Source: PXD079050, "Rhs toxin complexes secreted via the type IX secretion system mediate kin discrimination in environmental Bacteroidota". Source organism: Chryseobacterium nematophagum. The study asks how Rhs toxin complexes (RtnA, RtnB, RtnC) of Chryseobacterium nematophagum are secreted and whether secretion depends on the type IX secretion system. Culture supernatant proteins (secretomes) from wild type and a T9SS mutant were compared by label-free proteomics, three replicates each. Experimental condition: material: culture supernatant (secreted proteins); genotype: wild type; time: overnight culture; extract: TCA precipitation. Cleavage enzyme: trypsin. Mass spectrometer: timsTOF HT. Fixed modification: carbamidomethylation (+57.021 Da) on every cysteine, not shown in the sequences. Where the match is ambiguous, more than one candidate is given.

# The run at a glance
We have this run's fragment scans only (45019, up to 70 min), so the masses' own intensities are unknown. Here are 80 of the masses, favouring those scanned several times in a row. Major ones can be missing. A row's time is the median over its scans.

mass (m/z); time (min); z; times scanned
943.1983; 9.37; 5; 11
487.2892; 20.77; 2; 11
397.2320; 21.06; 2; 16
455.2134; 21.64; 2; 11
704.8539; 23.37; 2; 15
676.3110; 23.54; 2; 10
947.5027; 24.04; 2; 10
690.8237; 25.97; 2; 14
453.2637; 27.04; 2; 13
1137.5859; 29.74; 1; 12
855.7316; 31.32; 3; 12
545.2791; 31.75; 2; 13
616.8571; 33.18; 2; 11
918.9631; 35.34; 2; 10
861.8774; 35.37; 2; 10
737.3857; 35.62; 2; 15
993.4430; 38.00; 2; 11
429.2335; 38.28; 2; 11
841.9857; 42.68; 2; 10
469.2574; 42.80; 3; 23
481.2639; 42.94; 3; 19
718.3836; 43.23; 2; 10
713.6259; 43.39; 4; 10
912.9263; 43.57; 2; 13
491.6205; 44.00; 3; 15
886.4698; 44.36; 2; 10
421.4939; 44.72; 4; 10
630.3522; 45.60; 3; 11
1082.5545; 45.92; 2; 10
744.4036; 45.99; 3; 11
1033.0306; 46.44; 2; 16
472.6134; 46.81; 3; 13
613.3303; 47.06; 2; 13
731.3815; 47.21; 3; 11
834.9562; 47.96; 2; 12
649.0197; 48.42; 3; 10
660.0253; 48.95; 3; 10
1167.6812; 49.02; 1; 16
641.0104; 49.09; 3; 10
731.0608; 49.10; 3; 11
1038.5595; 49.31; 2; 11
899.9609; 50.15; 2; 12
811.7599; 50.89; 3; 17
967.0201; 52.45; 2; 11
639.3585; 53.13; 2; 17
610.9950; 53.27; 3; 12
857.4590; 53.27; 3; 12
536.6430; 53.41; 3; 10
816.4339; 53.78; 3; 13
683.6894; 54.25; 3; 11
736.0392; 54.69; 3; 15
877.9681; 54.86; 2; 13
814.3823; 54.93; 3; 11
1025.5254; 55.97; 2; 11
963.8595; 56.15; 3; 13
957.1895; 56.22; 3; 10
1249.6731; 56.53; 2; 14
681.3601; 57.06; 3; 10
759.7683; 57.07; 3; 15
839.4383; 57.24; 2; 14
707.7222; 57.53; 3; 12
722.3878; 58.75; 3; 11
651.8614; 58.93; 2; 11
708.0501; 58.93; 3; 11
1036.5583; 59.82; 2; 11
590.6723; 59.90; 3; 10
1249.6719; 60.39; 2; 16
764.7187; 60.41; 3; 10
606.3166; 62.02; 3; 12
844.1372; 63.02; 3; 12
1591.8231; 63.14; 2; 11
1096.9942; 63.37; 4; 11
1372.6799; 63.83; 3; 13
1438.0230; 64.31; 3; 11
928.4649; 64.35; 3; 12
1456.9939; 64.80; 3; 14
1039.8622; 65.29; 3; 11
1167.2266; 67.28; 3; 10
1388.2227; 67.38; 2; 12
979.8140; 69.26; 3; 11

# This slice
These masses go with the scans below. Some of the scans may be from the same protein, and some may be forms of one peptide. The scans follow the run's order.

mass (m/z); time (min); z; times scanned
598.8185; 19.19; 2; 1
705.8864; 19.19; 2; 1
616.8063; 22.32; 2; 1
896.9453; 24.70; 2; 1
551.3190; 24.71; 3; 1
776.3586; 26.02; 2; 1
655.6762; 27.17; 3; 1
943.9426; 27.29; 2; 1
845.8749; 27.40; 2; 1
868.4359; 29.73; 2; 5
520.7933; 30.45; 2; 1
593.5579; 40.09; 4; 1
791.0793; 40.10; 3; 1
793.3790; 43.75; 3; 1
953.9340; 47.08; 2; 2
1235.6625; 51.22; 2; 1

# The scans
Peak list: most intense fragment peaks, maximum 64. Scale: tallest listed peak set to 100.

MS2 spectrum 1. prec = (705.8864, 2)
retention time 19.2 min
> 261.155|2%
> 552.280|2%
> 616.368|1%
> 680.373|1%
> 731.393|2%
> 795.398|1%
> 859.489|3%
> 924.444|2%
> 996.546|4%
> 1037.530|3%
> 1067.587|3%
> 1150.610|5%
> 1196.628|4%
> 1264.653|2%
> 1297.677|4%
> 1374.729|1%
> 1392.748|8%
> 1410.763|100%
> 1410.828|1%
Peptide matches: {"LTEAHKDELINK": 0.99}
Source protein: Peptidylprolyl isomerase (D1632_14250, A0A3M7L9P6)
Ion assignments:
> 261.155|2% [y2]
> 552.280|2% [b5]
> 616.368|1% [y5]
> 680.373|1% [b6]
> 731.393|2% [y6]
> 795.398|1% [b7]
> 859.489|3% [y7]
> 924.444|2% [b8]
> 996.546|4% [y8]
> 1037.530|3% [b9]
> 1067.587|3% [y9]
> 1150.610|5% [b10]
> 1196.628|4% [y10]
> 1264.653|2% [b11]
> 1297.677|4% [y11]
> 1374.729|1% [?]
> 1392.748|8% [?]
> 1410.763|100% [prec]
> 1410.828|1% [?]

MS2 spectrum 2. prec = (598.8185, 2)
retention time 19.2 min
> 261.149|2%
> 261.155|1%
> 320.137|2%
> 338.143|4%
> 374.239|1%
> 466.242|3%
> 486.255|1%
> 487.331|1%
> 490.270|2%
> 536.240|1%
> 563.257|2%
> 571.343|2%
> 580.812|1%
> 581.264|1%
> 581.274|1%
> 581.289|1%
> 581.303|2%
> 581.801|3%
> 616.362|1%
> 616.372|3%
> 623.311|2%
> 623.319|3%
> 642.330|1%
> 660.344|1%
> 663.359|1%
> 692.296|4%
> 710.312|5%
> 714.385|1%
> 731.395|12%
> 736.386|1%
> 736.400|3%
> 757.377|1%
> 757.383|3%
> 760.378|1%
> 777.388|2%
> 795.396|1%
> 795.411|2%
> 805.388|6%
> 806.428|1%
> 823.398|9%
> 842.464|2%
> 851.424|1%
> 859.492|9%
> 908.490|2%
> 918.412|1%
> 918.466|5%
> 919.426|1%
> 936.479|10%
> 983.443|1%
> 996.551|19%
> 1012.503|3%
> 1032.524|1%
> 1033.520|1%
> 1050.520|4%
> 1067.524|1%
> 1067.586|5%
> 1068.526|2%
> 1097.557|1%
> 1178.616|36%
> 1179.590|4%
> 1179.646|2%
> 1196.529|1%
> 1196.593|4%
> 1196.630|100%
Compared with scan 1, this peptide measures about 214.14 Da lighter. Recurring here: scan 1's y2, y5, y6, y7, y8 and y9. Shifted by that mass: that scan's b5 to 338.143 (b3 here), b6 to 466.242 (b4 here), b7 to 581.264 (b5 here), b8 to 710.312 (b6 here), b9 to 823.398 (b7 here).
Peptide matches: {"EAHKDELINK": 0.99}
Source protein: Peptidylprolyl isomerase (D1632_14250, A0A3M7L9P6)
Ion assignments:
> 261.149|2% [?]
> 261.155|1% [y2]
> 320.137|2% [b3-H2O]
> 338.143|4% [b3]
> 374.239|1% [y3]
> 466.242|3% [b4]
> 486.255|1% [internal KDEL]
> 487.331|1% [y4]
> 490.270|2% [y8-NH3++]
> 536.240|1% [?]
> 563.257|2% [b5-H2O]
> 571.343|2% [?]
> 580.812|1% [?]
> 581.264|1% [b5]
> 581.274|1% [?]
> 581.289|1% [?]
> 581.303|2% [?]
> 581.801|3% [?]
> 616.362|1% [y5]
> 616.372|3% [?]
> 623.311|2% [?]
> 623.319|3% [?]
> 642.330|1% [?]
> 660.344|1% [?]
> 663.359|1% [?]
> 692.296|4% [b6-H2O]
> 710.312|5% [b6]
> 714.385|1% [?]
> 731.395|12% [y6]
> 736.386|1% [?]
> 736.400|3% [?]
> 757.377|1% [?]
> 757.383|3% [?]
> 760.378|1% [?]
> 777.388|2% [?]
> 795.396|1% [a7]
> 795.411|2% [?]
> 805.388|6% [b7-H2O]
> 806.428|1% [?]
> 823.398|9% [b7]
> 842.464|2% [y7-NH3]
> 851.424|1% [?]
> 859.492|9% [y7]
> 908.490|2% [a8]
> 918.412|1% [?]
> 918.466|5% [b8-H2O]
> 919.426|1% [?]
> 936.479|10% [b8]
> 983.443|1% [?]
> 996.551|19% [y8]
> 1012.503|3% [?]
> 1032.524|1% [b9-H2O]
> 1033.520|1% [b9-H2O isotope]
> 1050.520|4% [b9]
> 1067.524|1% [?]
> 1067.586|5% [y9]
> 1068.526|2% [?]
> 1097.557|1% [?]
> 1178.616|36% [?]
> 1179.590|4% [?]
> 1179.646|2% [?]
> 1196.529|1% [?]
> 1196.593|4% [?]
> 1196.630|100% [prec]

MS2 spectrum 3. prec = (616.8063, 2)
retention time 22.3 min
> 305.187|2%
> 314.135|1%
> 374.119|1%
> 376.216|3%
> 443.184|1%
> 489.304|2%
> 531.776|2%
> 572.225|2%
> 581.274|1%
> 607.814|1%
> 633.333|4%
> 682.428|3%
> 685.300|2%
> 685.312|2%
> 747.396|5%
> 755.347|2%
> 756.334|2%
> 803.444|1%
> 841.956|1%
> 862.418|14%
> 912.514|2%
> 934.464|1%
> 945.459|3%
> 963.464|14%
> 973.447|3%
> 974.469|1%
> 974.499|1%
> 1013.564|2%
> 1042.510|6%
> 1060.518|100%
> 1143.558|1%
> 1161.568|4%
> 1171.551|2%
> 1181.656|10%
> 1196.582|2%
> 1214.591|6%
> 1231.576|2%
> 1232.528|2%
Peptide matches: {"ATPTDEEIATGK": 0.99}
Source protein: Peptidylprolyl isomerase (D1632_14250, A0A3M7L9P6)
Ion assignments:
> 305.187|2% [y3]
> 314.135|1% [internal PTD]
> 374.119|1% [internal DEE]
> 376.216|3% [y4]
> 443.184|1% [?]
> 489.304|2% [y5]
> 531.776|2% [?]
> 572.225|2% [internal PTDEE]
> 581.274|1% [?]
> 607.814|1% [?]
> 633.333|4% [?]
> 682.428|3% [?]
> 685.300|2% [?]
> 685.312|2% [?]
> 747.396|5% [y7]
> 755.347|2% [?]
> 756.334|2% [?]
> 803.444|1% [?]
> 841.956|1% [?]
> 862.418|14% [y8]
> 912.514|2% [?]
> 934.464|1% [?]
> 945.459|3% [y9-H2O]
> 963.464|14% [y9]
> 973.447|3% [?]
> 974.469|1% [?]
> 974.499|1% [?]
> 1013.564|2% [?]
> 1042.510|6% [y10-H2O]
> 1060.518|100% [y10]
> 1143.558|1% [y11-H2O]
> 1161.568|4% [y11]
> 1171.551|2% [?]
> 1181.656|10% [?]
> 1196.582|2% [?]
> 1214.591|6% [?]
> 1231.576|2% [?]
> 1232.528|2% [?]

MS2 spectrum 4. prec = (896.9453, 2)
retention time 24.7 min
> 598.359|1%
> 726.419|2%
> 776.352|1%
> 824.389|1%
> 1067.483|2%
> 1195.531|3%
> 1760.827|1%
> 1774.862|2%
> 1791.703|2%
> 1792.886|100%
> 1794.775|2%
Peptide matches: {"IKQDIQGGESFESQAR": 0.90}
Source protein: Peptidylprolyl isomerase (D1632_14250, A0A3M7L9P6)
Ion assignments:
> 598.359|1% [b5]
> 726.419|2% [b6]
> 776.352|1% [y14++]
> 824.389|1% [y7]
> 1067.483|2% [y10]
> 1195.531|3% [y11]
> 1760.827|1% [?]
> 1774.862|2% [?]
> 1791.703|2% [?]
> 1792.886|100% [prec]
> 1794.775|2% [?]

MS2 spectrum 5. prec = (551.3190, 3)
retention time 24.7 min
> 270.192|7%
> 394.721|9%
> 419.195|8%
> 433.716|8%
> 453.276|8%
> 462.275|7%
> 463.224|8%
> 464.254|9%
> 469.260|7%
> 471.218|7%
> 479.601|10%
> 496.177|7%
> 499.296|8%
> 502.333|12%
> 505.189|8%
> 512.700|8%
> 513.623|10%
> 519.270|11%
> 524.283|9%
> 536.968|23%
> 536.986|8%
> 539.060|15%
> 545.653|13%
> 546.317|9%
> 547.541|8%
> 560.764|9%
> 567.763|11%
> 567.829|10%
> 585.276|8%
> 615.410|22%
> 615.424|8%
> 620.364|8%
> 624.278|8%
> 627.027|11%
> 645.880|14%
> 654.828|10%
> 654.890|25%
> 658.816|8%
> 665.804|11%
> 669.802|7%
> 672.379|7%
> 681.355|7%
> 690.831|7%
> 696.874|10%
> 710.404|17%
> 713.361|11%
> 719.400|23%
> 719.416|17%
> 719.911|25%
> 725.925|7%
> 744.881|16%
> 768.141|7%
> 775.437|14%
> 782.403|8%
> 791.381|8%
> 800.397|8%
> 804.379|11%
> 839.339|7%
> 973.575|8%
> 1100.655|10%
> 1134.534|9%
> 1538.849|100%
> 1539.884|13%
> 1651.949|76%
Compared with scan 1, the neutral mass is about 241.18 Da heavier. Moved by the same mass: scan 1's y2 to 502.333 (y4 here), y7 to 1100.655 (y9 here), y11 to 1538.849 (y13 here).
Peptide matches: {"LTEAHKDELINKLK": 0.99}
Source protein: Peptidylprolyl isomerase (D1632_14250, A0A3M7L9P6)
Ion assignments:
> 270.192|7% [?]
> 394.721|9% [?]
> 419.195|8% [?]
> 433.716|8% [?]
> 453.276|8% [?]
> 462.275|7% [?]
> 463.224|8% [?]
> 464.254|9% [?]
> 469.260|7% [?]
> 471.218|7% [?]
> 479.601|10% [?]
> 496.177|7% [?]
> 499.296|8% [?]
> 502.333|12% [y4]
> 505.189|8% [?]
> 512.700|8% [?]
> 513.623|10% [y13+++]
> 519.270|11% [b9++]
> 524.283|9% [?]
> 536.968|23% [?]
> 536.986|8% [?]
> 539.060|15% [?]
> 545.653|13% [prec-NH3+++]
> 546.317|9% [?]
> 547.541|8% [?]
> 560.764|9% [?]
> 567.763|11% [?]
> 567.829|10% [?]
> 585.276|8% [?]
> 615.410|22% [?]
> 615.424|8% [y5]
> 620.364|8% [?]
> 624.278|8% [?]
> 627.027|11% [?]
> 645.880|14% [y11-H2O++]
> 654.828|10% [?]
> 654.890|25% [y11++]
> 658.816|8% [?]
> 665.804|11% [?]
> 669.802|7% [?]
> 672.379|7% [?]
> 681.355|7% [?]
> 690.831|7% [?]
> 696.874|10% [b12++]
> 710.404|17% [y12-H2O++]
> 713.361|11% [?]
> 719.400|23% [y12++]
> 719.416|17% [?]
> 719.911|25% [?]
> 725.925|7% [?]
> 744.881|16% [?]
> 768.141|7% [?]
> 775.437|14% [?]
> 782.403|8% [?]
> 791.381|8% [?]
> 800.397|8% [?]
> 804.379|11% [?]
> 839.339|7% [?]
> 973.575|8% [?]
> 1100.655|10% [y9]
> 1134.534|9% [?]
> 1538.849|100% [y13]
> 1539.884|13% [?]
> 1651.949|76% [?]

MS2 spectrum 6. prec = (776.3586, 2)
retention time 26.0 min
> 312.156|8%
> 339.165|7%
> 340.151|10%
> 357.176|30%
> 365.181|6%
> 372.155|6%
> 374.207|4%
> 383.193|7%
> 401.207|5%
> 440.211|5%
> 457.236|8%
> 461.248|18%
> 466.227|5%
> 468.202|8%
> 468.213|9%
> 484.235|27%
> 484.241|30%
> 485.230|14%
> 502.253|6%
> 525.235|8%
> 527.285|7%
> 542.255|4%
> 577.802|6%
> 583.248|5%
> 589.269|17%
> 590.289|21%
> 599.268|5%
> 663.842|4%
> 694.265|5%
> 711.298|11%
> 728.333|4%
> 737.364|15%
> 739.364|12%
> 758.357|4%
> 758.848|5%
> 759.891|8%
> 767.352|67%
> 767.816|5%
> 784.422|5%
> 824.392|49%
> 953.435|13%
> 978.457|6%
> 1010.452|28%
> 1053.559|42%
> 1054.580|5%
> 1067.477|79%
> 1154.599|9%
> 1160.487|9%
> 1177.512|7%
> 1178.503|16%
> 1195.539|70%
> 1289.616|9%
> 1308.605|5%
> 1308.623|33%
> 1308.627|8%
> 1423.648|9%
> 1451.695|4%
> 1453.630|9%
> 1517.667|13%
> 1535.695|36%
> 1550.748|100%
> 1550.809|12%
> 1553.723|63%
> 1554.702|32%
Compared with scan 4, this peptide measures about 241.17 Da lighter. Recurring here: that scan's y7, y10 and y11. Shifted by that mass: scan 4's b5 to 357.176 (b3 here).
Peptide matches: {"QDIQGGESFESQAR": 0.99}
Source protein: Peptidylprolyl isomerase (D1632_14250, A0A3M7L9P6)
Ion assignments:
> 312.156|8% [?]
> 339.165|7% [b3-H2O]
> 340.151|10% [b3-NH3]
> 357.176|30% [b3]
> 365.181|6% [?]
> 372.155|6% [internal QGGE]
> 374.207|4% [?]
> 383.193|7% [?]
> 401.207|5% [?]
> 440.211|5% [?]
> 457.236|8% [?]
> 461.248|18% [y4]
> 466.227|5% [?]
> 468.202|8% [?]
> 468.213|9% [b4-NH3]
> 484.235|27% [?]
> 484.241|30% [?]
> 485.230|14% [b4]
> 502.253|6% [?]
> 525.235|8% [b5-NH3]
> 527.285|7% [?]
> 542.255|4% [b5]
> 577.802|6% [?]
> 583.248|5% [?]
> 589.269|17% [y11-H2O++]
> 590.289|21% [y5]
> 599.268|5% [b6]
> 663.842|4% [?]
> 694.265|5% [?]
> 711.298|11% [b7-NH3]
> 728.333|4% [b7]
> 737.364|15% [y6]
> 739.364|12% [?]
> 758.357|4% [?]
> 758.848|5% [?]
> 759.891|8% [?]
> 767.352|67% [prec-H2O++]
> 767.816|5% [?]
> 784.422|5% [?]
> 824.392|49% [y7]
> 953.435|13% [y8]
> 978.457|6% [?]
> 1010.452|28% [y9]
> 1053.559|42% [?]
> 1054.580|5% [?]
> 1067.477|79% [y10]
> 1154.599|9% [?]
> 1160.487|9% [b11-H2O]
> 1177.512|7% [y11-H2O]
> 1178.503|16% [b11]
> 1195.539|70% [y11]
> 1289.616|9% [?]
> 1308.605|5% [?]
> 1308.623|33% [y12]
> 1308.627|8% [?]
> 1423.648|9% [y13]
> 1451.695|4% [?]
> 1453.630|9% [?]
> 1517.667|13% [?]
> 1535.695|36% [?]
> 1550.748|100% [?]
> 1550.809|12% [?]
> 1553.723|63% [?]
> 1554.702|32% [?]

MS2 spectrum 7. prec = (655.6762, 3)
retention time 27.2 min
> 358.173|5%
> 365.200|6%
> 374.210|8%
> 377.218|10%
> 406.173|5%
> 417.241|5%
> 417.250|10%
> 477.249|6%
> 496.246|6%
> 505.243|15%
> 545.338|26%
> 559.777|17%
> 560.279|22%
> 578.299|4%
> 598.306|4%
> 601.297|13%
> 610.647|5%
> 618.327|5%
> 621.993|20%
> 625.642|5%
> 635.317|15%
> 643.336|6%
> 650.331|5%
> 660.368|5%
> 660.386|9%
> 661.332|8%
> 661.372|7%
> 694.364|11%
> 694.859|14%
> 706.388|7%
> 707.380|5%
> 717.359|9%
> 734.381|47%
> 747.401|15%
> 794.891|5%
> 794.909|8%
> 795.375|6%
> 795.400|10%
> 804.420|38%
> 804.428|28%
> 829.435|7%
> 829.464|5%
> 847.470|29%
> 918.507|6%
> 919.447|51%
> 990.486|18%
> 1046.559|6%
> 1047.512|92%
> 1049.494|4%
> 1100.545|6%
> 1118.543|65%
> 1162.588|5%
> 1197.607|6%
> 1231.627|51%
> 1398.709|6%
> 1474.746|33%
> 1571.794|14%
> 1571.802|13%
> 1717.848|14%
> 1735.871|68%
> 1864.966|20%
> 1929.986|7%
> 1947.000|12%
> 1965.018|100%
Peptide matches: {"TKFNSGVIAGADGSDKIER": 0.99}
Source protein: Peptidylprolyl isomerase (D1632_14250, A0A3M7L9P6)
Ion assignments:
> 358.173|5% [internal NSGV]
> 365.200|6% [y6-H2O++]
> 374.210|8% [y6++]
> 377.218|10% [b3]
> 406.173|5% [internal FNSG]
> 417.241|5% [?]
> 417.250|10% [y3]
> 477.249|6% [internal KFNS]
> 496.246|6% [?]
> 505.243|15% [?]
> 545.338|26% [y4]
> 559.777|17% [y11++]
> 560.279|22% [b5-H2O]
> 578.299|4% [b5]
> 598.306|4% [?]
> 601.297|13% [b13-NH3++]
> 610.647|5% [?]
> 618.327|5% [?]
> 621.993|20% [y18+++]
> 625.642|5% [?]
> 635.317|15% [b6]
> 643.336|6% [y5-NH3]
> 650.331|5% [?]
> 660.368|5% [y5]
> 660.386|9% [?]
> 661.332|8% [?]
> 661.372|7% [?]
> 694.364|11% [y14++]
> 694.859|14% [?]
> 706.388|7% [a7]
> 707.380|5% [?]
> 717.359|9% [b7-NH3]
> 734.381|47% [b7]
> 747.401|15% [y6]
> 794.891|5% [y16++]
> 794.909|8% [?]
> 795.375|6% [?]
> 795.400|10% [?]
> 804.420|38% [y7]
> 804.428|28% [?]
> 829.435|7% [?]
> 829.464|5% [b8-H2O]
> 847.470|29% [b8]
> 918.507|6% [b9]
> 919.447|51% [y8]
> 990.486|18% [y9]
> 1046.559|6% [b11]
> 1047.512|92% [y10]
> 1049.494|4% [?]
> 1100.545|6% [y11-H2O]
> 1118.543|65% [y11]
> 1162.588|5% [?]
> 1197.607|6% [?]
> 1231.627|51% [y12]
> 1398.709|6% [?]
> 1474.746|33% [y15]
> 1571.794|14% [y16-NH3]
> 1571.802|13% [?]
> 1717.848|14% [y17-H2O]
> 1735.871|68% [y17]
> 1864.966|20% [?]
> 1929.986|7% [?]
> 1947.000|12% [?]
> 1965.018|100% [?]

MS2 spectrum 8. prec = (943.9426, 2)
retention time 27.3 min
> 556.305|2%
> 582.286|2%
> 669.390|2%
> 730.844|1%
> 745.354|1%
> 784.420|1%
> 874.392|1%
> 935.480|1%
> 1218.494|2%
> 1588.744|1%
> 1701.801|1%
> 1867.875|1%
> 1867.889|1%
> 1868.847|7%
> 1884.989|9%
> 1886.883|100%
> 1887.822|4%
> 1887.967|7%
Peptide matches: {"NAIEKIDNDQ[Deamidated]YYGQSK": 0.85}
Source protein: Peptidylprolyl isomerase (D1632_14250, A0A3M7L9P6)
Ion assignments:
> 556.305|2% [b5]
> 582.286|2% [y5]
> 669.390|2% [b6]
> 730.844|1% [?]
> 745.354|1% [y6]
> 784.420|1% [b7]
> 874.392|1% [y7]
> 935.480|1% [?]
> 1218.494|2% [y10]
> 1588.744|1% [?]
> 1701.801|1% [y14]
> 1867.875|1% [?]
> 1867.889|1% [?]
> 1868.847|7% [?]
> 1884.989|9% [?]
> 1886.883|100% [prec]
> 1887.822|4% [?]
> 1887.967|7% [?]

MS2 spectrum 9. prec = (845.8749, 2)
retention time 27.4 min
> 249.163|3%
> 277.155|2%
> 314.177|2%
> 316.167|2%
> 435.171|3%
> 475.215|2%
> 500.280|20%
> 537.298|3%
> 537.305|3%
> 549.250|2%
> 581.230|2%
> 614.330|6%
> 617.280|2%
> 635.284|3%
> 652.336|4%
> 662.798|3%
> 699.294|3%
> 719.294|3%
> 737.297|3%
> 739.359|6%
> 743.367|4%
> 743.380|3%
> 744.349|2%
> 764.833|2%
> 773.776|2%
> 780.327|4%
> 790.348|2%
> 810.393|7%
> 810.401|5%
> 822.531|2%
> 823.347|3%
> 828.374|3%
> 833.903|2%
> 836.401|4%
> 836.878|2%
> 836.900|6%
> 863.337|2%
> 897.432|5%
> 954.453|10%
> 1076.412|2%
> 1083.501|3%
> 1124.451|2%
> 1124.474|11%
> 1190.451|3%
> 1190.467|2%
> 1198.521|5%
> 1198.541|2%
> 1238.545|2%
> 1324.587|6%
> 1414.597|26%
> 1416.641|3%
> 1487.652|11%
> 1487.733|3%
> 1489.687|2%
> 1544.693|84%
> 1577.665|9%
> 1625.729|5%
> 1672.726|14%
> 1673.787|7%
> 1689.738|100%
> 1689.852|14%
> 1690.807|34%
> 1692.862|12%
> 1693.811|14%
Peptide matches: {"IYSEDEGSASN[Deamidated]GGLYK": 0.98}
Source protein: Peptidylprolyl isomerase (D1632_14250, A0A3M7L9P6)
Ion assignments:
> 249.163|3% [a2]
> 277.155|2% [b2]
> 314.177|2% [?]
> 316.167|2% [?]
> 435.171|3% [?]
> 475.215|2% [b4-H2O]
> 500.280|20% [?]
> 537.298|3% [?]
> 537.305|3% [y5]
> 549.250|2% [?]
> 581.230|2% [?]
> 614.330|6% [?]
> 617.280|2% [?]
> 635.284|3% [?]
> 652.336|4% [y6]
> 662.798|3% [?]
> 699.294|3% [y14-NH3++]
> 719.294|3% [b6-H2O]
> 737.297|3% [b6]
> 739.359|6% [y7]
> 743.367|4% [?]
> 743.380|3% [?]
> 744.349|2% [?]
> 764.833|2% [?]
> 773.776|2% [?]
> 780.327|4% [y15-H2O++]
> 790.348|2% [?]
> 810.393|7% [?]
> 810.401|5% [y8]
> 822.531|2% [?]
> 823.347|3% [?]
> 828.374|3% [?]
> 833.903|2% [?]
> 836.401|4% [?]
> 836.878|2% [prec-H2O++]
> 836.900|6% [?]
> 863.337|2% [b8-H2O]
> 897.432|5% [y9]
> 954.453|10% [y10]
> 1076.412|2% [?]
> 1083.501|3% [y11]
> 1124.451|2% [?]
> 1124.474|11% [?]
> 1190.451|3% [?]
> 1190.467|2% [?]
> 1198.521|5% [y12]
> 1198.541|2% [?]
> 1238.545|2% [?]
> 1324.587|6% [?]
> 1414.597|26% [y14]
> 1416.641|3% [?]
> 1487.652|11% [?]
> 1487.733|3% [?]
> 1489.687|2% [?]
> 1544.693|84% [?]
> 1577.665|9% [y15]
> 1625.729|5% [?]
> 1672.726|14% [?]
> 1673.787|7% [?]
> 1689.738|100% [?]
> 1689.852|14% [?]
> 1690.807|34% [?]
> 1692.862|12% [?]
> 1693.811|14% [?]

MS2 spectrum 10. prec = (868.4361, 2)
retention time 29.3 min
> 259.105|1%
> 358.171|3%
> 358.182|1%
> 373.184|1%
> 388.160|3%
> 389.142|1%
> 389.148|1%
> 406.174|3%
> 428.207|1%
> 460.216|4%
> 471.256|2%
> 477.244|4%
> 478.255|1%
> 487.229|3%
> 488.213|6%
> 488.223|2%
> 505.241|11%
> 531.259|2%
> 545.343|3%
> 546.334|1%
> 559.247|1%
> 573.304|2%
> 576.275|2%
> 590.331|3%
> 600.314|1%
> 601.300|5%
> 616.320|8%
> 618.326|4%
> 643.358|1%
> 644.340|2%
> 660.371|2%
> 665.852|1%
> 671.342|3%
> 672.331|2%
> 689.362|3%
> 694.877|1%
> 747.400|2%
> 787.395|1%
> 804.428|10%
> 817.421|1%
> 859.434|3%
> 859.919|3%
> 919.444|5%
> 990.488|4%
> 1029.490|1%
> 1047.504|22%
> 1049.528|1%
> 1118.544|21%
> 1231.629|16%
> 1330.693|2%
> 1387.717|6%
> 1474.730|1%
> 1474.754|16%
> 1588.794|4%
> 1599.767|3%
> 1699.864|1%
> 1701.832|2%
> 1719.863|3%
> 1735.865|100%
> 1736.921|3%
Relative to scan 7, this peptide measures about 229.15 Da lighter. Recurring here: scan 7's y6, y7, y8, y9, y10, y11, y12 and y15. Shifted by that mass: that scan's b6 to 406.174 (b4 here), b7 to 505.241 (b5 here), b8 to 618.326 (b6 here), b9 to 689.362 (b7 here), b11 to 817.421 (b9 here).
Peptide matches: {"FNSGVIAGADGSDKIER": 0.99}
Source protein: Peptidylprolyl isomerase (D1632_14250, A0A3M7L9P6)
Ion assignments:
> 259.105|1% [internal NSG]
> 358.171|3% [internal NSGV]
> 358.182|1% [?]
> 373.184|1% [?]
> 388.160|3% [b4-H2O]
> 389.142|1% [?]
> 389.148|1% [b4-NH3]
> 406.174|3% [b4]
> 428.207|1% [?]
> 460.216|4% [?]
> 471.256|2% [?]
> 477.244|4% [a5]
> 478.255|1% [?]
> 487.229|3% [b5-H2O]
> 488.213|6% [b5-NH3]
> 488.223|2% [?]
> 505.241|11% [b5]
> 531.259|2% [?]
> 545.343|3% [y4]
> 546.334|1% [?]
> 559.247|1% [?]
> 573.304|2% [?]
> 576.275|2% [?]
> 590.331|3% [a6]
> 600.314|1% [b6-H2O]
> 601.300|5% [b6-NH3]
> 616.320|8% [y12++]
> 618.326|4% [b6]
> 643.358|1% [?]
> 644.340|2% [?]
> 660.371|2% [y5]
> 665.852|1% [y13++]
> 671.342|3% [?]
> 672.331|2% [b7-NH3]
> 689.362|3% [b7]
> 694.877|1% [?]
> 747.400|2% [y6]
> 787.395|1% [y7-NH3]
> 804.428|10% [y7]
> 817.421|1% [b9]
> 859.434|3% [prec-H2O++]
> 859.919|3% [prec-NH3++]
> 919.444|5% [y8]
> 990.488|4% [y9]
> 1029.490|1% [y10-H2O]
> 1047.504|22% [y10]
> 1049.528|1% [?]
> 1118.544|21% [y11]
> 1231.629|16% [y12]
> 1330.693|2% [y13]
> 1387.717|6% [y14]
> 1474.730|1% [?]
> 1474.754|16% [y15]
> 1588.794|4% [y16]
> 1599.767|3% [?]
> 1699.864|1% [?]
> 1701.832|2% [?]
> 1719.863|3% [?]
> 1735.865|100% [prec]
> 1736.921|3% [?]

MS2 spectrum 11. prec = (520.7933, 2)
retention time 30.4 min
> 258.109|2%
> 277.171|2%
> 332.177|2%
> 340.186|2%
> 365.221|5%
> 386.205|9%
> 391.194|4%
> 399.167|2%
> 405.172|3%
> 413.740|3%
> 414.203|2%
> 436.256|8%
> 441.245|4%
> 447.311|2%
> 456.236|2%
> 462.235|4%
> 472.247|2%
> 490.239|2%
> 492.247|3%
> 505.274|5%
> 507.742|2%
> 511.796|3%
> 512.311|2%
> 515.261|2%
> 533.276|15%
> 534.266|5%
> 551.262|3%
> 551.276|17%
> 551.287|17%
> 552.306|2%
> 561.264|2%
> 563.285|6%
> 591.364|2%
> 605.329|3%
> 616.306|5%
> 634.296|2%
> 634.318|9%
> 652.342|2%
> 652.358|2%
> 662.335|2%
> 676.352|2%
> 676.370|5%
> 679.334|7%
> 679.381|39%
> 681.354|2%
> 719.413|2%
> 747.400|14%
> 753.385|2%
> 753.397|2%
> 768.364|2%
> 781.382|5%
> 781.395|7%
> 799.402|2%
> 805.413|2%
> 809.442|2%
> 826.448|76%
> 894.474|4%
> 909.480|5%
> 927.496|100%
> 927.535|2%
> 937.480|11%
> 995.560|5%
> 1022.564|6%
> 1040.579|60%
Peptide matches: {"ITFKDAAFK": 0.99}
Source protein: Peptidylprolyl isomerase (D1632_14250, A0A3M7L9P6)
Ion assignments:
> 258.109|2% [internal DAA]
> 277.171|2% [?]
> 332.177|2% [?]
> 340.186|2% [?]
> 365.221|5% [y3]
> 386.205|9% [internal KDAA]
> 391.194|4% [?]
> 399.167|2% [?]
> 405.172|3% [?]
> 413.740|3% [?]
> 414.203|2% [?]
> 436.256|8% [y4]
> 441.245|4% [?]
> 447.311|2% [?]
> 456.236|2% [?]
> 462.235|4% [internal FKDA]
> 472.247|2% [?]
> 490.239|2% [?]
> 492.247|3% [internal TFKD]
> 505.274|5% [?]
> 507.742|2% [?]
> 511.796|3% [prec-H2O++]
> 512.311|2% [?]
> 515.261|2% [?]
> 533.276|15% [y5-H2O]
> 534.266|5% [y5-NH3]
> 551.262|3% [?]
> 551.276|17% [?]
> 551.287|17% [y5]
> 552.306|2% [?]
> 561.264|2% [?]
> 563.285|6% [?]
> 591.364|2% [?]
> 605.329|3% [b5]
> 616.306|5% [?]
> 634.296|2% [?]
> 634.318|9% [?]
> 652.342|2% [?]
> 652.358|2% [?]
> 662.335|2% [?]
> 676.352|2% [?]
> 676.370|5% [b6]
> 679.334|7% [?]
> 679.381|39% [y6]
> 681.354|2% [?]
> 719.413|2% [a7]
> 747.400|14% [b7]
> 753.385|2% [?]
> 753.397|2% [?]
> 768.364|2% [?]
> 781.382|5% [?]
> 781.395|7% [?]
> 799.402|2% [?]
> 805.413|2% [?]
> 809.442|2% [?]
> 826.448|76% [y7]
> 894.474|4% [b8]
> 909.480|5% [y8-H2O]
> 927.496|100% [y8]
> 927.535|2% [?]
> 937.480|11% [?]
> 995.560|5% [?]
> 1022.564|6% [?]
> 1040.579|60% [prec]

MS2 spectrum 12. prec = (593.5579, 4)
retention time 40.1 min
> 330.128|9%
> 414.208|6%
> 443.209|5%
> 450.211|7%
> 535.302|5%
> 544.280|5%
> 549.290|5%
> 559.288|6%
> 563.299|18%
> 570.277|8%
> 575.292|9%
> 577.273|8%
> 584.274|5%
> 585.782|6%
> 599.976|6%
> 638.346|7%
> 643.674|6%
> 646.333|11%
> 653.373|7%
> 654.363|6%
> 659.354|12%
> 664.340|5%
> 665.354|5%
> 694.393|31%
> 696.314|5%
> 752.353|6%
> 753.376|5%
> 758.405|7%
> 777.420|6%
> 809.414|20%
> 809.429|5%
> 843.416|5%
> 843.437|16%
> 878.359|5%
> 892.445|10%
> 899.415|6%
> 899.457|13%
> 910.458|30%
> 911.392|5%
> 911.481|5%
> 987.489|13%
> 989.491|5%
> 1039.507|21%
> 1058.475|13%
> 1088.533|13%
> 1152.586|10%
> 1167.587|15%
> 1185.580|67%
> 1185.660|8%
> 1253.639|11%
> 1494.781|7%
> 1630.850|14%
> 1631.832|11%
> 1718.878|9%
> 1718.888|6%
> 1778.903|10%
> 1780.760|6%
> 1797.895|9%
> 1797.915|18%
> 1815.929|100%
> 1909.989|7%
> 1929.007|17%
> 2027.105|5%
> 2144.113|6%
Peptide matches: {"IDDVIPSHQITLETDYDRIK": 0.99}
Source protein: Peptidylprolyl isomerase (D1632_14250, A0A3M7L9P6)
Ion assignments:
> 330.128|9% [internal DDV]
> 414.208|6% [?]
> 443.209|5% [b4]
> 450.211|7% [internal PSHQ]
> 535.302|5% [?]
> 544.280|5% [?]
> 549.290|5% [?]
> 559.288|6% [?]
> 563.299|18% [?]
> 570.277|8% [?]
> 575.292|9% [?]
> 577.273|8% [?]
> 584.274|5% [?]
> 585.782|6% [?]
> 599.976|6% [?]
> 638.346|7% [?]
> 643.674|6% [y16+++]
> 646.333|11% [?]
> 653.373|7% [?]
> 654.363|6% [?]
> 659.354|12% [?]
> 664.340|5% [internal PSHQIT]
> 665.354|5% [?]
> 694.393|31% [y5]
> 696.314|5% [?]
> 752.353|6% [?]
> 753.376|5% [y19+++]
> 758.405|7% [?]
> 777.420|6% [?]
> 809.414|20% [y6]
> 809.429|5% [?]
> 843.416|5% [?]
> 843.437|16% [?]
> 878.359|5% [?]
> 892.445|10% [y7-H2O]
> 899.415|6% [?]
> 899.457|13% [y15-H2O++]
> 910.458|30% [y7]
> 911.392|5% [?]
> 911.481|5% [?]
> 987.489|13% [b9-H2O]
> 989.491|5% [?]
> 1039.507|21% [y8]
> 1058.475|13% [?]
> 1088.533|13% [?]
> 1152.586|10% [y9]
> 1167.587|15% [?]
> 1185.580|67% [?]
> 1185.660|8% [?]
> 1253.639|11% [y10]
> 1494.781|7% [y12]
> 1630.850|14% [?]
> 1631.832|11% [y13]
> 1718.878|9% [y14]
> 1718.888|6% [?]
> 1778.903|10% [?]
> 1780.760|6% [?]
> 1797.895|9% [?]
> 1797.915|18% [y15-H2O]
> 1815.929|100% [y15]
> 1909.989|7% [?]
> 1929.007|17% [y16]
> 2027.105|5% [?]
> 2144.113|6% [?]

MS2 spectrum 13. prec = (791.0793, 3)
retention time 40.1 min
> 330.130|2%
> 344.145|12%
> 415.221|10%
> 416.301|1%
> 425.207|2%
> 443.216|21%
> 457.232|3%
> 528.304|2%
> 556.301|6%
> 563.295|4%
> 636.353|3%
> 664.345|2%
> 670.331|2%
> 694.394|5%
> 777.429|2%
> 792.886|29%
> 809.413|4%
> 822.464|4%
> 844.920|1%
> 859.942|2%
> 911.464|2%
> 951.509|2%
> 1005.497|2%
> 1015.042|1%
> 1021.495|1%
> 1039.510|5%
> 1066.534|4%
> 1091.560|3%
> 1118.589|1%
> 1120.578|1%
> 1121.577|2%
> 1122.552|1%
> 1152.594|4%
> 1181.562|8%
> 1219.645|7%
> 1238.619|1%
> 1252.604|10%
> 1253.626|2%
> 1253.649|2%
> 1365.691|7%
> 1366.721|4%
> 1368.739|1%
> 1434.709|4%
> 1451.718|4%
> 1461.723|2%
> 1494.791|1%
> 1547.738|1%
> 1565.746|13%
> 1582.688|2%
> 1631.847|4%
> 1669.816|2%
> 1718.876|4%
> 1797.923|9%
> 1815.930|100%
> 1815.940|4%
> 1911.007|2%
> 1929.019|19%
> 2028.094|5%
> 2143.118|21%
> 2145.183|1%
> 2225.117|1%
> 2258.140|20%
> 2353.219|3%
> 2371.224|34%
The same neutral mass as scan 12, at another charge and at about the same time. The peaks in common include scan 12's y8, y9, y10, y12, y13, y14, y15 and y16.
Peptide matches: {"IDDVIPSHQITLETDYDRIK": 0.99}
Source protein: Peptidylprolyl isomerase (D1632_14250, A0A3M7L9P6)
Ion assignments:
> 330.130|2% [internal DDV]
> 344.145|12% [b3]
> 415.221|10% [a4]
> 416.301|1% [y3]
> 425.207|2% [b4-H2O]
> 443.216|21% [b4]
> 457.232|3% [?]
> 528.304|2% [a5]
> 556.301|6% [b5]
> 563.295|4% [internal PSHQI]
> 636.353|3% [?]
> 664.345|2% [internal PSHQIT]
> 670.331|2% [?]
> 694.394|5% [y5]
> 777.429|2% [?]
> 792.886|29% [?]
> 809.413|4% [y6]
> 822.464|4% [?]
> 844.920|1% [?]
> 859.942|2% [y14++]
> 911.464|2% [?]
> 951.509|2% [?]
> 1005.497|2% [b9]
> 1015.042|1% [?]
> 1021.495|1% [y8-H2O]
> 1039.510|5% [y8]
> 1066.534|4% [?]
> 1091.560|3% [?]
> 1118.589|1% [b10]
> 1120.578|1% [y19-H2O++]
> 1121.577|2% [?]
> 1122.552|1% [?]
> 1152.594|4% [y9]
> 1181.562|8% [?]
> 1219.645|7% [b11]
> 1238.619|1% [?]
> 1252.604|10% [?]
> 1253.626|2% [?]
> 1253.649|2% [y10]
> 1365.691|7% [?]
> 1366.721|4% [y11]
> 1368.739|1% [?]
> 1434.709|4% [?]
> 1451.718|4% [?]
> 1461.723|2% [?]
> 1494.791|1% [y12]
> 1547.738|1% [?]
> 1565.746|13% [?]
> 1582.688|2% [?]
> 1631.847|4% [y13]
> 1669.816|2% [?]
> 1718.876|4% [y14]
> 1797.923|9% [y15-H2O]
> 1815.930|100% [y15]
> 1815.940|4% [?]
> 1911.007|2% [y16-H2O]
> 1929.019|19% [y16]
> 2028.094|5% [y17]
> 2143.118|21% [y18]
> 2145.183|1% [?]
> 2225.117|1% [b19]
> 2258.140|20% [y19]
> 2353.219|3% [?]
> 2371.224|34% [prec]

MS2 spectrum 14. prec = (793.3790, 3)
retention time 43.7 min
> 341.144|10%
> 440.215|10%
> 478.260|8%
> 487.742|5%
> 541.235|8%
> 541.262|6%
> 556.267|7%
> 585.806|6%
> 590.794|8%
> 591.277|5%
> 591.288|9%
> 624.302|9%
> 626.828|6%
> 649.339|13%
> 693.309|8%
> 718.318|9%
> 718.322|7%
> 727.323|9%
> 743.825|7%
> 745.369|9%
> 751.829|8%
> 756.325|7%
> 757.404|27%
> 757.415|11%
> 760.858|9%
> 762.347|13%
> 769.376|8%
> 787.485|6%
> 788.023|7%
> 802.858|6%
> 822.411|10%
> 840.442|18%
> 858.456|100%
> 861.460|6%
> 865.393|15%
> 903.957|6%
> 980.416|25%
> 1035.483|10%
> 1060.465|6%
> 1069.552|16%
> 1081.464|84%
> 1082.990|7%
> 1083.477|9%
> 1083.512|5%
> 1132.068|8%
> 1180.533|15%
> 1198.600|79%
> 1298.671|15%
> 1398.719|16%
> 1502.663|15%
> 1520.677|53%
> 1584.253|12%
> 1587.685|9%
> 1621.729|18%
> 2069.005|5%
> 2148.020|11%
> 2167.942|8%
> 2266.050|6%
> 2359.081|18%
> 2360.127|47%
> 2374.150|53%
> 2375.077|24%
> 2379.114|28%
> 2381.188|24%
Peptide matches: {"ITEKADVTPNEVTDFYNMYK": 0.90}
Source protein: Peptidylprolyl isomerase (D1632_14250, A0A3M7L9P6)
Ion assignments:
> 341.144|10% [internal PNE]
> 440.215|10% [internal PNEV]
> 478.260|8% [b9++]
> 487.742|5% [?]
> 541.235|8% [y8++]
> 541.262|6% [internal PNEVT]
> 556.267|7% [?]
> 585.806|6% [?]
> 590.794|8% [b11-H2O++]
> 591.277|5% [?]
> 591.288|9% [b11-NH3++]
> 624.302|9% [?]
> 626.828|6% [?]
> 649.339|13% [b12++]
> 693.309|8% [?]
> 718.318|9% [?]
> 718.322|7% [y5]
> 727.323|9% [?]
> 743.825|7% [?]
> 745.369|9% [?]
> 751.829|8% [y12-H2O++]
> 756.325|7% [?]
> 757.404|27% [b7]
> 757.415|11% [?]
> 760.858|9% [?]
> 762.347|13% [?]
> 769.376|8% [?]
> 787.485|6% [?]
> 788.023|7% [?]
> 802.858|6% [y13-NH3++]
> 822.411|10% [?]
> 840.442|18% [b8-H2O]
> 858.456|100% [b8]
> 861.460|6% [?]
> 865.393|15% [y6]
> 903.957|6% [?]
> 980.416|25% [y7]
> 1035.483|10% [?]
> 1060.465|6% [?]
> 1069.552|16% [b10]
> 1081.464|84% [y8]
> 1082.990|7% [?]
> 1083.477|9% [?]
> 1083.512|5% [?]
> 1132.068|8% [?]
> 1180.533|15% [y9]
> 1198.600|79% [b11]
> 1298.671|15% [?]
> 1398.719|16% [b13]
> 1502.663|15% [y12-H2O]
> 1520.677|53% [y12]
> 1584.253|12% [?]
> 1587.685|9% [?]
> 1621.729|18% [y13]
> 2069.005|5% [?]
> 2148.020|11% [?]
> 2167.942|8% [?]
> 2266.050|6% [?]
> 2359.081|18% [?]
> 2360.127|47% [?]
> 2374.150|53% [?]
> 2375.077|24% [?]
> 2379.114|28% [?]
> 2381.188|24% [?]

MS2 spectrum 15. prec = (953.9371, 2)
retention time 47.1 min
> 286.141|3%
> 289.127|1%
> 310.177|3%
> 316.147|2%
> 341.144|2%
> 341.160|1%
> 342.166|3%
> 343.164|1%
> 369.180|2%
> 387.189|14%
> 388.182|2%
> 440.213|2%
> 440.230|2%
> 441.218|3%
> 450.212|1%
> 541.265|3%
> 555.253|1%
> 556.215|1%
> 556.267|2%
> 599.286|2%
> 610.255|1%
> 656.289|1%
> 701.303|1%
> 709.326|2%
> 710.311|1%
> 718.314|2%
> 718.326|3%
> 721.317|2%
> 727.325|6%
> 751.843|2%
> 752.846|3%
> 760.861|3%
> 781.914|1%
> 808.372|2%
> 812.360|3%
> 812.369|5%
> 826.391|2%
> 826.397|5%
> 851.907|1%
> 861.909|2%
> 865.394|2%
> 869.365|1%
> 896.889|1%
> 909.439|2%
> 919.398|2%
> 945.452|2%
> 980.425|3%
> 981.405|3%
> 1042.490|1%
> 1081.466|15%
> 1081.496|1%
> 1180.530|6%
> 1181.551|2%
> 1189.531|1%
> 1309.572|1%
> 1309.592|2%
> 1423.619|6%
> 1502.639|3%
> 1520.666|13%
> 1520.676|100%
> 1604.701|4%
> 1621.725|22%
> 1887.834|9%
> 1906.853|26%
Against scan 14, this peptide measures about 471.26 Da lighter. Recurring here: scan 14's y5, y6, y7, y8, y9, y12 and y13. Shifted by that mass: that scan's b7 to 286.141 (b3 here).
Peptide matches: {"ADVTPNEVTDFYNMYK": 0.99}
Source protein: Peptidylprolyl isomerase (D1632_14250, A0A3M7L9P6)
Ion assignments:
> 286.141|3% [b3]
> 289.127|1% [?]
> 310.177|3% [y2]
> 316.147|2% [?]
> 341.144|2% [internal PNE]
> 341.160|1% [?]
> 342.166|3% [?]
> 343.164|1% [internal NEV]
> 369.180|2% [b4-H2O]
> 387.189|14% [b4]
> 388.182|2% [?]
> 440.213|2% [internal PNEV]
> 440.230|2% [?]
> 441.218|3% [y3]
> 450.212|1% [?]
> 541.265|3% [internal PNEVT]
> 555.253|1% [y4]
> 556.215|1% [?]
> 556.267|2% [?]
> 599.286|2% [?]
> 610.255|1% [?]
> 656.289|1% [internal PNEVTD]
> 701.303|1% [y5-NH3]
> 709.326|2% [b7-H2O]
> 710.311|1% [b7-NH3]
> 718.314|2% [?]
> 718.326|3% [y5]
> 721.317|2% [?]
> 727.325|6% [b7]
> 751.843|2% [y12-H2O++]
> 752.846|3% [?]
> 760.861|3% [?]
> 781.914|1% [?]
> 808.372|2% [?]
> 812.360|3% [?]
> 812.369|5% [?]
> 826.391|2% [?]
> 826.397|5% [b8]
> 851.907|1% [y14-H2O++]
> 861.909|2% [?]
> 865.394|2% [y6]
> 869.365|1% [?]
> 896.889|1% [?]
> 909.439|2% [b9-H2O]
> 919.398|2% [?]
> 945.452|2% [?]
> 980.425|3% [y7]
> 981.405|3% [?]
> 1042.490|1% [?]
> 1081.466|15% [y8]
> 1081.496|1% [?]
> 1180.530|6% [y9]
> 1181.551|2% [?]
> 1189.531|1% [b11]
> 1309.572|1% [y10]
> 1309.592|2% [?]
> 1423.619|6% [y11]
> 1502.639|3% [?]
> 1520.666|13% [?]
> 1520.676|100% [y12]
> 1604.701|4% [y13-NH3]
> 1621.725|22% [y13]
> 1887.834|9% [?]
> 1906.853|26% [prec]

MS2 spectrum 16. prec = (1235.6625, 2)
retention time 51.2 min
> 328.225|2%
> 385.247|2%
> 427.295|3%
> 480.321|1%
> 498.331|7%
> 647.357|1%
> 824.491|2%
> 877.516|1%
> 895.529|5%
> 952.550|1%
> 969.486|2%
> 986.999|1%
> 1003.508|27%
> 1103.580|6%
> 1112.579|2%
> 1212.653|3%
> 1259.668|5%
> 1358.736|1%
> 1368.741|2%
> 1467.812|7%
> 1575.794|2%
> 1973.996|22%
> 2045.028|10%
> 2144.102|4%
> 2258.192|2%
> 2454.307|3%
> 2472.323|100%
Peptide matches: not identified
Several fragments fit a peptide of similar m/z: TLIVAPQTAGCVGVVPMQCLQVK [z=2] - b3 328.225, b4 427.295, b5 498.331, y5 647.357, b8 824.491, b9 895.529, b10 952.550, y8 1003.508, b11 1112.579

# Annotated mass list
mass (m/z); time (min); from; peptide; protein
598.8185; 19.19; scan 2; EAHKDELINK; Peptidylprolyl isomerase (A0A3M7L9P6)
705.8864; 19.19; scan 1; LTEAHKDELINK; Peptidylprolyl isomerase (A0A3M7L9P6)
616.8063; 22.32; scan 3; ATPTDEEIATGK; Peptidylprolyl isomerase (A0A3M7L9P6)
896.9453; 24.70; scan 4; IKQDIQGGESFESQAR; Peptidylprolyl isomerase (A0A3M7L9P6)
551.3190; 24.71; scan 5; LTEAHKDELINKLK; Peptidylprolyl isomerase (A0A3M7L9P6)
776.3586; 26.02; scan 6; QDIQGGESFESQAR; Peptidylprolyl isomerase (A0A3M7L9P6)
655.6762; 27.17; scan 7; TKFNSGVIAGADGSDKIER; Peptidylprolyl isomerase (A0A3M7L9P6)
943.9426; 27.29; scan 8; NAIEKIDNDQ[Deamidated]YYGQSK; Peptidylprolyl isomerase (A0A3M7L9P6)
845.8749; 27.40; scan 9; IYSEDEGSASN[Deamidated]GGLYK; Peptidylprolyl isomerase (A0A3M7L9P6)
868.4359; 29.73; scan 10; FNSGVIAGADGSDKIER; Peptidylprolyl isomerase (A0A3M7L9P6)
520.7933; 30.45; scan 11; ITFKDAAFK; Peptidylprolyl isomerase (A0A3M7L9P6)
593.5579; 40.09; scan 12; IDDVIPSHQITLETDYDRIK; Peptidylprolyl isomerase (A0A3M7L9P6)
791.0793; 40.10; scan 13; IDDVIPSHQITLETDYDRIK; Peptidylprolyl isomerase (A0A3M7L9P6)
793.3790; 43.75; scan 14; ITEKADVTPNEVTDFYNMYK; Peptidylprolyl isomerase (A0A3M7L9P6)
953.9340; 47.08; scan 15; ADVTPNEVTDFYNMYK; Peptidylprolyl isomerase (A0A3M7L9P6)
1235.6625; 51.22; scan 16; unknown; -

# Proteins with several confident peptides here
- Scans 1, 2, 3, 4, 5, 6, 7, 8, 9, 10, 11, 12, 13, 14 and 15: 14 peptides of Peptidylprolyl isomerase (D1632_14250, A0A3M7L9P6). These scans cover residues 132-147, 151-170, 191-204, 206-237, 292-303, 318-326, 333-351 and 389-408 of its 455 residues.